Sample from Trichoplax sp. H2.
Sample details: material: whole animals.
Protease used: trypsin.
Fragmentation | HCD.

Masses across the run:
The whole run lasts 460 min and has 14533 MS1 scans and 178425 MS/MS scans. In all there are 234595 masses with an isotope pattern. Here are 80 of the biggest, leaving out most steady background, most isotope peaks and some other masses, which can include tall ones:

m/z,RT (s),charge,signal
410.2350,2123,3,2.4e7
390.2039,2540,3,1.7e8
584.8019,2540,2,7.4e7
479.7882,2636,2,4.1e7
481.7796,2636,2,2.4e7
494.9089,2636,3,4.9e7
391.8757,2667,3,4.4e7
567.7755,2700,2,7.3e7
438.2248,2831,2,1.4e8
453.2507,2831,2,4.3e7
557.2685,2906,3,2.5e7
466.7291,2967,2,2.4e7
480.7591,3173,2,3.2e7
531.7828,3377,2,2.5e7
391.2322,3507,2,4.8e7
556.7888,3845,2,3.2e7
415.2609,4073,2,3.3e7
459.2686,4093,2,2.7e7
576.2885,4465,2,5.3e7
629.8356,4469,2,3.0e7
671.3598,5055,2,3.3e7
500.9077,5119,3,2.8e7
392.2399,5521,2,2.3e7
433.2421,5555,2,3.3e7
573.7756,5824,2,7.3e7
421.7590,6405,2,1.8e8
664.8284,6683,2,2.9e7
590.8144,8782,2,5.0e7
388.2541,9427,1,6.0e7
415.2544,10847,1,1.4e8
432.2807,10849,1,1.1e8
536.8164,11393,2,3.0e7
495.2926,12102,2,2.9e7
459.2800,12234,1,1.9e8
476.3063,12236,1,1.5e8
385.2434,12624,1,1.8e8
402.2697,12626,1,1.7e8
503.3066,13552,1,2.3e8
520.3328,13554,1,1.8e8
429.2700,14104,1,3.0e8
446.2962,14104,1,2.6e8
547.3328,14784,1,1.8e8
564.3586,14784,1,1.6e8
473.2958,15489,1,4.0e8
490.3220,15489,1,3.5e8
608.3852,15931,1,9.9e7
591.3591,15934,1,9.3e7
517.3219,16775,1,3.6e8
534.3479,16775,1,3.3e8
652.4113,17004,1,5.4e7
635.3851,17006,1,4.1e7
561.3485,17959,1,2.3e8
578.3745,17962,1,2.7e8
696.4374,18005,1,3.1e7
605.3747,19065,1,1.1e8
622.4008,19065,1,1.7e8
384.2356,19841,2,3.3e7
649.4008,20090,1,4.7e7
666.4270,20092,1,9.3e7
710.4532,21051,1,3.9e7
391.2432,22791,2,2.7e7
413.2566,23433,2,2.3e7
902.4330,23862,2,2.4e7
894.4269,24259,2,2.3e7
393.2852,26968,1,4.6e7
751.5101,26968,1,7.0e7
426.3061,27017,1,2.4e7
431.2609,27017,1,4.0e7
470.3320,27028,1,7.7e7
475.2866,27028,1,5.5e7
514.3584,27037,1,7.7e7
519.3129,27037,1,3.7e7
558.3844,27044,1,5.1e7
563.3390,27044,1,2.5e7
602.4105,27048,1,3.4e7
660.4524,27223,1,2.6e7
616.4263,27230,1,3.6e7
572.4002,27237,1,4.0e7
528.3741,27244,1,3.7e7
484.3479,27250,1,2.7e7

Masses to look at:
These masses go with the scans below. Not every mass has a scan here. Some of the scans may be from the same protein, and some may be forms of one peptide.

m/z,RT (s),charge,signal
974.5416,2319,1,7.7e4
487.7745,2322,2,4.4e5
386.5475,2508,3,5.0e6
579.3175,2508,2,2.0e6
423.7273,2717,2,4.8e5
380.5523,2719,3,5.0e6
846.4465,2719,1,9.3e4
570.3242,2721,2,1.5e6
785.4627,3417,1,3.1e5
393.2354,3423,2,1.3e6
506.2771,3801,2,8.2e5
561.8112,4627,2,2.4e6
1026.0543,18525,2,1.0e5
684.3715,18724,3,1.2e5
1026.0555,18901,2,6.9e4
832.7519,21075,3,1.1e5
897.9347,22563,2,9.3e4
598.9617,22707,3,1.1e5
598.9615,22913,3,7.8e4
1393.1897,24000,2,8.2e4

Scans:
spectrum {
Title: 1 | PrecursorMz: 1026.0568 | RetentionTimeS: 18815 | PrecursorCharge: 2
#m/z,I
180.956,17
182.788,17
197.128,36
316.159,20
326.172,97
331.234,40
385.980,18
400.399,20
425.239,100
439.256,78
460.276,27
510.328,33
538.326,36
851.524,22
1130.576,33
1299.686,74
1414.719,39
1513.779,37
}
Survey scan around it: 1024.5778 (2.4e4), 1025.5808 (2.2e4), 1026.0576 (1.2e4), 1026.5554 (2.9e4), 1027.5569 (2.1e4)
Top hit: VPIDIVDGINDQQALELAK
Est. probability: 0.90
Ion assignments: 197.128 b2, 326.172 int PID, 331.234 y3, 425.239 b4, 439.256 int PIDI, 460.276 y4, 510.328 a5, 538.326 b5, 1299.686 y12, 1414.719 y13, 1513.779 y14

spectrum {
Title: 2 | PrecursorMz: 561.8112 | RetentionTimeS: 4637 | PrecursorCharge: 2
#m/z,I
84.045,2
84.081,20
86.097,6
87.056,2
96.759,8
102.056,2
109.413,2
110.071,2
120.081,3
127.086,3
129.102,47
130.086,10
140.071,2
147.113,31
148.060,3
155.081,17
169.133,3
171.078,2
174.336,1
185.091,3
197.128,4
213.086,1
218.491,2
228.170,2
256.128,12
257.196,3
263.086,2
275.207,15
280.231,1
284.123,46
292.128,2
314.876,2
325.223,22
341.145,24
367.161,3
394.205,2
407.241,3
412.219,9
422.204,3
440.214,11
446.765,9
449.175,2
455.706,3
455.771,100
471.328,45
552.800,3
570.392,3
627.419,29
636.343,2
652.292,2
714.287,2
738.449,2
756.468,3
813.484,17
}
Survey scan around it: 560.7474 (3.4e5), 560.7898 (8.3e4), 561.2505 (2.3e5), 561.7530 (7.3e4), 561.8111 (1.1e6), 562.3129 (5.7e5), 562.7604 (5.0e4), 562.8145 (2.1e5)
Top hit: [Gln->pyro-Glu]-QTPGEGVPVKK
Est. probability: 0.99
Ion assignments: 84.045 a1, 84.081 imm K-NH3, 102.056 imm E, 127.086 int PG-CO, 129.102 y1-H2O, 130.086 y1-NH3, 147.113 y1, 155.081 int PG, 169.133 int VP-CO, 185.091 a2, 197.128 int VP, 213.086 b2, 228.170 int VK, 256.128 int TPG, 257.196 y2-H2O, 275.207 y2, 284.123 int PGE, 292.128 b3-H2O, 325.223 int PVK, 341.145 int PGEG, 367.161 b4, 407.241 y8++, 440.214 int PGEGV, 446.765 y9-H2O++, 455.771 y9++, 471.328 y4, 552.800 p-H2O++, 570.392 y5, 627.419 y6, 652.292 b7, 738.449 y7-H2O, 756.468 y7, 813.484 y8

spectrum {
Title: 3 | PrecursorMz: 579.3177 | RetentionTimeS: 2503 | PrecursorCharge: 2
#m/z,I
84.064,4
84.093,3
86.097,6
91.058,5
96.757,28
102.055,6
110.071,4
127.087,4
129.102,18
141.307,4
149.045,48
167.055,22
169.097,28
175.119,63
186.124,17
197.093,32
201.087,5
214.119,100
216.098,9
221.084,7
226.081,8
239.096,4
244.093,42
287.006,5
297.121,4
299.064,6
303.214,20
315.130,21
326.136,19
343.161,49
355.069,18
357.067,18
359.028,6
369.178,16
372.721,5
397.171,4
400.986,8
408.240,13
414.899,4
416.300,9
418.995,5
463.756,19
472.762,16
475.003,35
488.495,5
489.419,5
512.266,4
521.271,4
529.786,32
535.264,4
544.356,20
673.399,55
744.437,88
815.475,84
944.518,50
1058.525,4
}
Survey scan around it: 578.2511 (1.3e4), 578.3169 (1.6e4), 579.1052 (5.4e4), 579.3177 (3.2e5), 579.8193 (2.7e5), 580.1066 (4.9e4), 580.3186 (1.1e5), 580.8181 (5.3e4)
Top hit: VNEAAEQIKR
Est. probability: 0.99
Ion assignments: 86.097 imm L/I, 102.055 imm E, 175.119 y1, 186.124 a2, 197.093 b2-NH3, 201.087 int EA, 214.119 b2, 216.098 int NE-CO, 226.081 int NE-H2O, 244.093 int NE, 297.121 int NEA-H2O, 303.214 y2, 315.130 int NEA, 326.136 b3-NH3, 343.161 b3, 372.721 y6++, 397.171 b4-NH3, 408.240 y7++, 416.300 y3, 463.756 y8-H2O++, 472.762 y8++, 521.271 y9-NH3++, 529.786 y9++, 544.356 y4, 673.399 y5, 744.437 y6, 815.475 y7, 944.518 y8

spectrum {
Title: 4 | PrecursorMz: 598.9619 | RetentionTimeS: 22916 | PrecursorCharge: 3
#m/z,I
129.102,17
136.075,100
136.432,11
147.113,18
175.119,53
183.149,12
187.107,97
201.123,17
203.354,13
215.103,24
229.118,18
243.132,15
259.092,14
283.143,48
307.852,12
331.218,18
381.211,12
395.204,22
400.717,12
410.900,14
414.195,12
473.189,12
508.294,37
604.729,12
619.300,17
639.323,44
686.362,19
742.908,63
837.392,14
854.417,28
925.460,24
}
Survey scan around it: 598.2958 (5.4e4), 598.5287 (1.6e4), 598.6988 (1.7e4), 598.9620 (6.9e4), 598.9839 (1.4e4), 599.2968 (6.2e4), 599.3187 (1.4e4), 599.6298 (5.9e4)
Top hit: DVEEIGNLASQMLGYR
Est. probability: 0.99
Ion assignments: 136.075 imm Y, 175.119 y1, 187.107 a2, 201.123 int VE-CO, 215.103 b2, 229.118 int VE, 243.132 int EI, 259.092 int EE, 395.204 y3, 473.189 b4, 508.294 y4, 639.323 y5, 837.392 y7-NH3, 854.417 y7, 925.460 y8

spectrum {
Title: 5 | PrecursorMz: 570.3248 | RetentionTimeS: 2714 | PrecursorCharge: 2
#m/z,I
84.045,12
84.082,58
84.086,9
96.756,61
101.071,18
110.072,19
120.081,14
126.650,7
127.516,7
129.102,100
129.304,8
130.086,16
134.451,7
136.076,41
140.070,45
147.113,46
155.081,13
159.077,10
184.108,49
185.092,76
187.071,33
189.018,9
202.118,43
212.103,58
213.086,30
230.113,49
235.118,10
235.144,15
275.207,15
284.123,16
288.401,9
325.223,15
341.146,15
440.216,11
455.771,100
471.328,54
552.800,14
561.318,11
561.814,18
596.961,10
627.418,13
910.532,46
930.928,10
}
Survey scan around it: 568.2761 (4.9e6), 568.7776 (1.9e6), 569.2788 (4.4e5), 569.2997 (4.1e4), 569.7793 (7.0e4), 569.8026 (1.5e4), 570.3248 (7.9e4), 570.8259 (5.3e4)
Compared with scan 2, this peptide measures about 17.03 Da heavier. The peaks in common include that scan's y1, y2, y4, y6 and y9++. Moved by the same mass: scan 2's b2 to 230.113.
Top hit: QTPGEGVPVKK
Est. probability: 0.98
Ion assignments: 84.045 imm E-H2O, 84.082 imm K-NH3, 101.071 a1, 129.102 y1-H2O, 130.086 y1-NH3, 147.113 y1, 155.081 int PG, 159.077 int GE-CO, 187.071 int GE, 202.118 a2, 212.103 b2-H2O, 213.086 b2-NH3, 230.113 b2, 275.207 y2, 284.123 int PGE, 325.223 int PVK, 341.146 int PGEG, 440.216 int PGEGV, 455.771 y9++, 471.328 y4, 561.318 p-H2O++, 561.814 p-NH3++, 627.418 y6, 910.532 y9

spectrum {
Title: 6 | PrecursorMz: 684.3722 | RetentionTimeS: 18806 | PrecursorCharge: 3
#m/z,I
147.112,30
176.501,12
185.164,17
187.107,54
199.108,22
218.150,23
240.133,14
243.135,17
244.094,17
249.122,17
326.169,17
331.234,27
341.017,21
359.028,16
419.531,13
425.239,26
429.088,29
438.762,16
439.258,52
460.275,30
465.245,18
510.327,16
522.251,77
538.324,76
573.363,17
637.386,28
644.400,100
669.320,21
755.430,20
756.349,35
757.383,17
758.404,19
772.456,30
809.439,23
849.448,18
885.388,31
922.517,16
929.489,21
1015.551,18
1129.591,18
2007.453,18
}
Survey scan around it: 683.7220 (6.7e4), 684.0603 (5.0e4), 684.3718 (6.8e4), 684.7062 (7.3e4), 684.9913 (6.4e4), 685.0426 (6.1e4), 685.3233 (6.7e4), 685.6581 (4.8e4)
The same neutral mass as scan 1, in a different charge state and at about the same time. The peaks in common include that scan's b4, b5, y3 and y4.
Top hit: VPIDIVDGINDQQALELAK
Est. probability: 0.99
Ion assignments: 147.112 y1, 218.150 y2, 243.135 int LE, 244.094 int DQ, 326.169 int PID, 331.234 y3, 425.239 b4, 439.258 int PIDI, 460.275 y4, 510.327 a5, 538.324 b5, 573.363 y5, 637.386 b6, 644.400 y6, 755.430 y7-NH3, 772.456 y7, 809.439 b8, 922.517 b9, 1015.551 y9, 1129.591 y10

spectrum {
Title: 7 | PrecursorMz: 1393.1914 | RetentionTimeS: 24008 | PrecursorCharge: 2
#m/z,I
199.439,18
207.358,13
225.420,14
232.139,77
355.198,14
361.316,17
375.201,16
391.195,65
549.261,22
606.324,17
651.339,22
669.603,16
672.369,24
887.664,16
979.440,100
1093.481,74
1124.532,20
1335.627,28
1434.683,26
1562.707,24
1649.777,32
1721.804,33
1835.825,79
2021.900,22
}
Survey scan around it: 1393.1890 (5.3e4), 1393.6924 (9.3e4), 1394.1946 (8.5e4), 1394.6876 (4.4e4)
Top hit: LYNLFLSVDASQVEINPFGETTDGR
Est. probability: 0.90
Ion assignments: 232.139 y2, 375.201 int NLF, 391.195 b3, 549.261 y5, 651.339 b5, 979.440 y9, 1093.481 y10, 1335.627 y12, 1434.683 y13, 1562.707 y14, 1649.777 y15, 1835.825 y17, 2021.900 y19

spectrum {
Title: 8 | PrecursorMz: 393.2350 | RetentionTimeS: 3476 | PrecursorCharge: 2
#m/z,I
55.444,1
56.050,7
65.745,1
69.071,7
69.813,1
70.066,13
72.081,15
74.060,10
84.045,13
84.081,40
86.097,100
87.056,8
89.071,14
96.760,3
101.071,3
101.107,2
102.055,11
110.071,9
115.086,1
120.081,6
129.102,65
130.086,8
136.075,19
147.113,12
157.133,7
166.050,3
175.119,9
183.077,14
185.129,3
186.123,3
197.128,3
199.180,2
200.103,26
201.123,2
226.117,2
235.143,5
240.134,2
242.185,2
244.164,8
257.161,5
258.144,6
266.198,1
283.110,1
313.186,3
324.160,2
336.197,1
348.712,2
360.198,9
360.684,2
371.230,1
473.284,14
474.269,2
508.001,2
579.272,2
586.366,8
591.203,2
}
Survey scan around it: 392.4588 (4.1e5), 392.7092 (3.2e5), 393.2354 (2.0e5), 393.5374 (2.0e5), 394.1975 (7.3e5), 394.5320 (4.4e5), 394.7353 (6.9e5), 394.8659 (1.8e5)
Top hit: AQILAGGR
Est. probability: 0.98
Ion assignments: 84.045 imm Q-NH3, 86.097 imm L/I, 101.071 imm Q, 175.119 y1, 183.077 b2-NH3, 200.103 b2, 313.186 b3, 360.198 y4, 473.284 y5, 586.366 y6

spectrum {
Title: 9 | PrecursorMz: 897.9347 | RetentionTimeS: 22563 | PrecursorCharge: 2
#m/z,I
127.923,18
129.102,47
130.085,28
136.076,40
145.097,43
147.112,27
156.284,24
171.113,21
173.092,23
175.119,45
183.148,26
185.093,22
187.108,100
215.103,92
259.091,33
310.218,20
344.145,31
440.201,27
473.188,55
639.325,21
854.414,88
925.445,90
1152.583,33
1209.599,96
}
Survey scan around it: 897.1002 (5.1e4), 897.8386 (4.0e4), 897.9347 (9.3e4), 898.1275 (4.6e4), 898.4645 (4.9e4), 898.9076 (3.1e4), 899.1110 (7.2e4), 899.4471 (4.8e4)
The same neutral mass as scan 4, in a different charge state, but 6 min earlier. Recurring here: that scan's b2, b4, y1, y5 and y7.
Top hit: DVEEIGNLASQMLGYR
Est. probability: 0.99
Ion assignments: 136.076 imm Y, 171.113 int IG, 175.119 y1, 187.108 a2, 215.103 b2, 259.091 int EE, 344.145 b3, 473.188 b4, 639.325 y5, 854.414 y7, 1152.583 y10, 1209.599 y11

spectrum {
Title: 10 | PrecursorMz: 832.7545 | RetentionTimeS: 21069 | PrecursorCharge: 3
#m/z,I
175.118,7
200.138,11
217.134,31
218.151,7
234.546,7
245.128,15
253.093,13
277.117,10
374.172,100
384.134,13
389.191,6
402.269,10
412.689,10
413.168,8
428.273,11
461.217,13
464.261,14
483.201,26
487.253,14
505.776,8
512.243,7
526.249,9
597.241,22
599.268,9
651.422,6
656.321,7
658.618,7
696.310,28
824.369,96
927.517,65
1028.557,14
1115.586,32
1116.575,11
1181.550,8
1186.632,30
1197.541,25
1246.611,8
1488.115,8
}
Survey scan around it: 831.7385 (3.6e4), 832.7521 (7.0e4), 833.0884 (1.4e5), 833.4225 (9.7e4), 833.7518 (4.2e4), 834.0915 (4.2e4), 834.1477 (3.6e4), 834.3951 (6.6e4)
Top hit: DHMVNVQPFEIASTPDEAIALAK
Est. probability: 0.99
Ion assignments: 200.138 y2-H2O, 217.134 int PF-CO, 218.151 y2, 245.128 int PF, 253.093 b2, 277.117 int FE, 374.172 int PFE, 384.134 b3, 402.269 y4, 412.689 b7++, 413.168 int PDEA, 461.217 b8++, 464.261 y9++, 483.201 b4, 487.253 int PFEI, 505.776 y10-H2O++, 526.249 int PDEAI, 597.241 b5, 599.268 b10++, 696.310 b6, 824.369 b7, 927.517 y9, 1028.557 y10, 1115.586 y11, 1186.632 y12, 1197.541 b10

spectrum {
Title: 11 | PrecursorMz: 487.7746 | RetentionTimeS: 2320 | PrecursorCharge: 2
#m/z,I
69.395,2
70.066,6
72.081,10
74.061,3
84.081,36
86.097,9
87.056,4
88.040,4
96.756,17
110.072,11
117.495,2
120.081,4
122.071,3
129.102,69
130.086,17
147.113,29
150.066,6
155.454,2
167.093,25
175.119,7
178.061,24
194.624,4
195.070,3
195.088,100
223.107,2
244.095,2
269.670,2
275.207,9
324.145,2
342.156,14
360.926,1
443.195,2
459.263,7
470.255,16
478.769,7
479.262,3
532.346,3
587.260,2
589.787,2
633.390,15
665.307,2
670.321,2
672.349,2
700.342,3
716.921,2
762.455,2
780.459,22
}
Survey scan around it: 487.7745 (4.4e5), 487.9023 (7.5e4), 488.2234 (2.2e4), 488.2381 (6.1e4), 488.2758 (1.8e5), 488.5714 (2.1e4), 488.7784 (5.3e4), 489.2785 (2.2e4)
Top hit: GHFTSGLKK
Est. probability: 0.99
Ion assignments: 74.061 imm T, 84.081 imm K-NH3, 86.097 imm L/I, 110.072 imm H, 120.081 imm F, 129.102 y1-H2O, 130.086 y1-NH3, 147.113 y1, 167.093 a2, 195.088 b2, 275.207 y2, 324.145 b3-H2O, 342.156 b3, 459.263 y8++, 478.769 p-H2O++, 479.262 p-NH3++, 532.346 y5, 587.260 b6, 633.390 y6, 672.349 a7, 700.342 b7, 762.455 y7-H2O, 780.459 y7

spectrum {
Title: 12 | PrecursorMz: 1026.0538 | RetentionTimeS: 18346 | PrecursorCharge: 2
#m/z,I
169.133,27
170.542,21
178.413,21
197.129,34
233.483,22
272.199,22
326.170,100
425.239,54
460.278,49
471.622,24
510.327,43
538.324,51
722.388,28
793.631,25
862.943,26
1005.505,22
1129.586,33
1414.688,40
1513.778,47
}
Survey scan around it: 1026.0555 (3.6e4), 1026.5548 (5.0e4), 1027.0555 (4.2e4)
Same neutral mass as scan 6, in a different charge state, but 8 min earlier. Recurring here: that scan's b4, b5, y4 and y10.
Top hit: VPIDIVDGINDQQALELAK
Est. probability: 0.90
Ion assignments: 169.133 a2, 197.129 b2, 326.170 int PID, 425.239 b4, 460.278 y4, 510.327 a5, 538.324 b5, 862.943 y16-NH3++, 1129.586 y10, 1513.778 y14

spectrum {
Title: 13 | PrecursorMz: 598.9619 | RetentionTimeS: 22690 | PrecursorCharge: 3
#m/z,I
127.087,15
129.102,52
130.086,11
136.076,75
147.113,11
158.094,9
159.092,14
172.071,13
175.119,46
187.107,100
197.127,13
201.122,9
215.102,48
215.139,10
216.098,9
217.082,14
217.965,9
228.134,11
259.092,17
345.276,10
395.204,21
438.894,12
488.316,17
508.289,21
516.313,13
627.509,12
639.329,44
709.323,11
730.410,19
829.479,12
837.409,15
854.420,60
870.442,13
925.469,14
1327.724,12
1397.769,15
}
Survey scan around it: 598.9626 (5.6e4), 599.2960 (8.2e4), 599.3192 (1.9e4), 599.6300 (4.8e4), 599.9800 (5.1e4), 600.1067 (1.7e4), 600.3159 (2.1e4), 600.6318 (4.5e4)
Same precursor as scan 4, but 4 min earlier. Recurring here: that scan's b2, y1, y3, y4, y5 and y7.
Top hit: DVEEIGNLASQMLGYR
Est. probability: 0.90
Ion assignments: 136.076 imm Y, 158.094 y1-NH3, 172.071 int GN, 175.119 y1, 187.107 a2, 215.102 b2, 216.098 int SQ, 228.134 int NL, 259.092 int EE, 395.204 y3, 508.289 y4, 639.329 y5, 854.420 y7

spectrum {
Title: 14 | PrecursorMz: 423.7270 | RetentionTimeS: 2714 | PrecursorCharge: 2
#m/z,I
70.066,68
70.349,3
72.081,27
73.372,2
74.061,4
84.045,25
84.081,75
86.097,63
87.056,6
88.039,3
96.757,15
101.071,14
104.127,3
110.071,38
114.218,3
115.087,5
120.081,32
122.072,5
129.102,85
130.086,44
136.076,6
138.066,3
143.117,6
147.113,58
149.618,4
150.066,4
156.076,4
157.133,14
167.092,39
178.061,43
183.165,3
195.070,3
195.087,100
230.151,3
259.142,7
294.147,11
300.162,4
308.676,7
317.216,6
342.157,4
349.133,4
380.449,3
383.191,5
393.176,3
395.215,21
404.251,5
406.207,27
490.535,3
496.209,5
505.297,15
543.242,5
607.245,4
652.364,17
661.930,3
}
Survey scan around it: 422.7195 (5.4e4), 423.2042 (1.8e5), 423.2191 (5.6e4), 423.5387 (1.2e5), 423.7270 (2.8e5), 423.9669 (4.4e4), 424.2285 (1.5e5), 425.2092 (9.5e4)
Against scan 11, this peptide measures about 128.10 Da lighter. The peaks in common include that scan's b2, b3 and y1. Shifted by that mass, divided by the ion's charge: that scan's y5 to 404.251 (y4 here), y6 to 505.297 (y5 here), y7 to 652.364 (y6 here), y8++ to 395.215 (y7++ here).
Top hit: GHFTSGLK
Est. probability: 0.99
Ion assignments: 74.061 imm T, 84.081 imm K-NH3, 86.097 imm L/I, 110.071 imm H, 120.081 imm F, 129.102 y1-H2O, 130.086 y1-NH3, 147.113 y1, 167.092 a2, 195.087 b2, 317.216 y3, 342.157 b3, 393.176 int FTSG, 395.215 y7++, 404.251 y4, 505.297 y5, 652.364 y6

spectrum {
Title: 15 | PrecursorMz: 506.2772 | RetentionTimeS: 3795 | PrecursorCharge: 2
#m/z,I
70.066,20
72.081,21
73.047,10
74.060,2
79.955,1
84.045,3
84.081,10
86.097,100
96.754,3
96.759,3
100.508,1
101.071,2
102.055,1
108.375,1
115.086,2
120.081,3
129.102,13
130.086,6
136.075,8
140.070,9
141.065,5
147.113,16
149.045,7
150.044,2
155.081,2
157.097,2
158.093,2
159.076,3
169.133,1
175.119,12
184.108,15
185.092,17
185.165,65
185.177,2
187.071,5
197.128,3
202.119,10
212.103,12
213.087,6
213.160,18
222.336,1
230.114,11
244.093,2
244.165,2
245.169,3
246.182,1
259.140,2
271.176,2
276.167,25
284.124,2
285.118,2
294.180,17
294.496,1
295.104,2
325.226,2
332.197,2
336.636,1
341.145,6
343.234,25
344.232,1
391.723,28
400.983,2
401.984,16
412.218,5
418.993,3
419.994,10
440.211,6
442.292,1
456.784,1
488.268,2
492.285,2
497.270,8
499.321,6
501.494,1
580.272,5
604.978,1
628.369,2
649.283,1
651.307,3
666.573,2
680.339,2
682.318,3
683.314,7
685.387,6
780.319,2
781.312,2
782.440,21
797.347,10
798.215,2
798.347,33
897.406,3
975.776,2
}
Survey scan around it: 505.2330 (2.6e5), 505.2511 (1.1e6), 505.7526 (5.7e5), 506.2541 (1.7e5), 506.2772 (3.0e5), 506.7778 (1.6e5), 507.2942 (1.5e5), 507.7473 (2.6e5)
Compared with scan 5, this peptide measures about 128.10 Da lighter. Shared peaks include that scan's b2 and y1. Shifted by that mass, divided by the ion's charge: that scan's y4 to 343.234 (y3 here), y6 to 499.321 (y5 here), y9 to 782.440 (y8 here), y9++ to 391.723 (y8++ here).
Top hit: QTPGEGVPVK
Est. probability: 0.99
Ion assignments: 70.066 imm P, 72.081 imm V, 74.060 imm T, 84.045 imm E-H2O, 84.081 imm K-NH3, 101.071 a1, 102.055 imm E, 129.102 y1-H2O, 130.086 y1-NH3, 147.113 y1, 202.119 a2, 212.103 b2-H2O, 213.087 b2-NH3, 230.114 b2, 244.093 int GEG, 246.182 y2, 284.124 int PGE, 341.145 int PGEG, 343.234 y3, 391.723 y8++, 440.211 int PGEGV, 497.270 p-H2O++, 499.321 y5, 628.369 y6, 651.307 b7-H2O, 685.387 y7, 782.440 y8

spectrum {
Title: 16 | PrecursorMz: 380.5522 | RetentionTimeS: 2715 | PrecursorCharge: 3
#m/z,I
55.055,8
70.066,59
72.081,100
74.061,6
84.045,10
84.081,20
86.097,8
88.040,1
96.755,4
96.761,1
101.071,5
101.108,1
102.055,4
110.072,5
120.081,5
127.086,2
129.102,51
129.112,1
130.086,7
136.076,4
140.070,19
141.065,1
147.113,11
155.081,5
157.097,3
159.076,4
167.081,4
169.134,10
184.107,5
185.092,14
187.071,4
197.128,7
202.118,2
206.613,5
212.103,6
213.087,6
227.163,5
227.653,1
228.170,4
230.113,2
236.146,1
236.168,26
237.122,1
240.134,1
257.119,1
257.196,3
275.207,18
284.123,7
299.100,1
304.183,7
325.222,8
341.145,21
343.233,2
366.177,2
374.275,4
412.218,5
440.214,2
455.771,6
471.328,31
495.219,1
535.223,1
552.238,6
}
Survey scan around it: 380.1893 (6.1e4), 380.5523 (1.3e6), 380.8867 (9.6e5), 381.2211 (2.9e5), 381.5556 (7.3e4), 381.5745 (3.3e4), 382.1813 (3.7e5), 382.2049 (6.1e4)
The same neutral mass as scan 5, at another charge and at about the same time. Recurring here: scan 5's b2, y1, y2, y4 and y9++.
Top hit: QTPGEGVPVKK
Est. probability: 0.99
Ion assignments: 70.066 imm P, 72.081 imm V, 74.061 y1++, 84.045 imm E-H2O, 84.081 imm K-NH3, 101.071 a1, 101.108 imm K, 102.055 imm E, 127.086 int PG-CO, 129.102 y1-H2O, 130.086 y1-NH3, 147.113 y1, 155.081 int PG, 157.097 int GV, 159.076 int GE-CO, 169.134 int VP-CO, 187.071 int GE, 197.128 int VP, 202.118 a2, 212.103 b2-H2O, 213.087 b2-NH3, 227.653 y4-NH3++, 228.170 int VK, 230.113 b2, 236.168 y4++, 257.196 y2-H2O, 275.207 y2, 284.123 int PGE, 304.183 y9+++, 325.222 int PVK, 341.145 int PGEG, 366.177 b4-H2O, 374.275 y3, 440.214 int PGEGV, 455.771 y9++, 471.328 y4, 495.219 b5-H2O, 552.238 b6-H2O

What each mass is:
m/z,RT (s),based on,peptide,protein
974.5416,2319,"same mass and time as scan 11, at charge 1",GHFTSGLKK,"Succinate--CoA ligase [GDP-forming] subunit beta, mitochondrial (B3RUL6)"
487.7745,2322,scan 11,GHFTSGLKK,"Succinate--CoA ligase [GDP-forming] subunit beta, mitochondrial (B3RUL6)"
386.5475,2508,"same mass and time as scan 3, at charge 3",VNEAAEQIKR,"Succinate--CoA ligase [GDP-forming] subunit beta, mitochondrial (B3RUL6)"
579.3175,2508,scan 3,VNEAAEQIKR,"Succinate--CoA ligase [GDP-forming] subunit beta, mitochondrial (B3RUL6)"
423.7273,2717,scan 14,GHFTSGLK,"Succinate--CoA ligase [GDP-forming] subunit beta, mitochondrial (B3RUL6)"
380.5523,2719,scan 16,QTPGEGVPVKK,"Succinate--CoA ligase [GDP-forming] subunit beta, mitochondrial (B3RUL6)"
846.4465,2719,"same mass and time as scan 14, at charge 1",GHFTSGLK,"Succinate--CoA ligase [GDP-forming] subunit beta, mitochondrial (B3RUL6)"
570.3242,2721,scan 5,QTPGEGVPVKK,"Succinate--CoA ligase [GDP-forming] subunit beta, mitochondrial (B3RUL6)"
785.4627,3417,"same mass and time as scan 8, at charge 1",AQILAGGR,"Succinate--CoA ligase [GDP-forming] subunit beta, mitochondrial (B3RUL6)"
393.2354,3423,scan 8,AQILAGGR,"Succinate--CoA ligase [GDP-forming] subunit beta, mitochondrial (B3RUL6)"
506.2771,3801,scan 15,QTPGEGVPVK,"Succinate--CoA ligase [GDP-forming] subunit beta, mitochondrial (B3RUL6)"
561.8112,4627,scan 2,[Gln->pyro-Glu]-QTPGEGVPVKK,"Succinate--CoA ligase [GDP-forming] subunit beta, mitochondrial (B3RUL6)"
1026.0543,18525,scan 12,VPIDIVDGINDQQALELAK,"Succinate--CoA ligase [GDP-forming] subunit beta, mitochondrial (B3RUL6)"
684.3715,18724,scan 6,VPIDIVDGINDQQALELAK,"Succinate--CoA ligase [GDP-forming] subunit beta, mitochondrial (B3RUL6)"
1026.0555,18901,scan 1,VPIDIVDGINDQQALELAK,"Succinate--CoA ligase [GDP-forming] subunit beta, mitochondrial (B3RUL6)"
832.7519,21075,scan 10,DHMVNVQPFEIASTPDEAIALAK,"Succinate--CoA ligase [GDP-forming] subunit beta, mitochondrial (B3RUL6)"
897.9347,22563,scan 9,DVEEIGNLASQMLGYR,"Succinate--CoA ligase [GDP-forming] subunit beta, mitochondrial (B3RUL6)"
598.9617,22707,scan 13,DVEEIGNLASQMLGYR,"Succinate--CoA ligase [GDP-forming] subunit beta, mitochondrial (B3RUL6)"
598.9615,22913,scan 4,DVEEIGNLASQMLGYR,"Succinate--CoA ligase [GDP-forming] subunit beta, mitochondrial (B3RUL6)"
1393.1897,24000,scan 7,LYNLFLSVDASQVEINPFGETTDGR,"Succinate--CoA ligase [GDP-forming] subunit beta, mitochondrial (B3RUL6)"

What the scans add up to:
- Scans 1, 2, 3, 4, 5, 6, 7, 8, 9, 10, 11, 12, 13, 14, 15 and 16: 10 peptides of Succinate--CoA ligase [GDP-forming] subunit beta, mitochondrial (TRIADDRAFT_55336, B3RUL6, Trichoplax adhaerens). These scans cover residues 47-69, 80-87, 90-98, 105-120, 125-135, 187-205 and 214-248 of its 426 residues.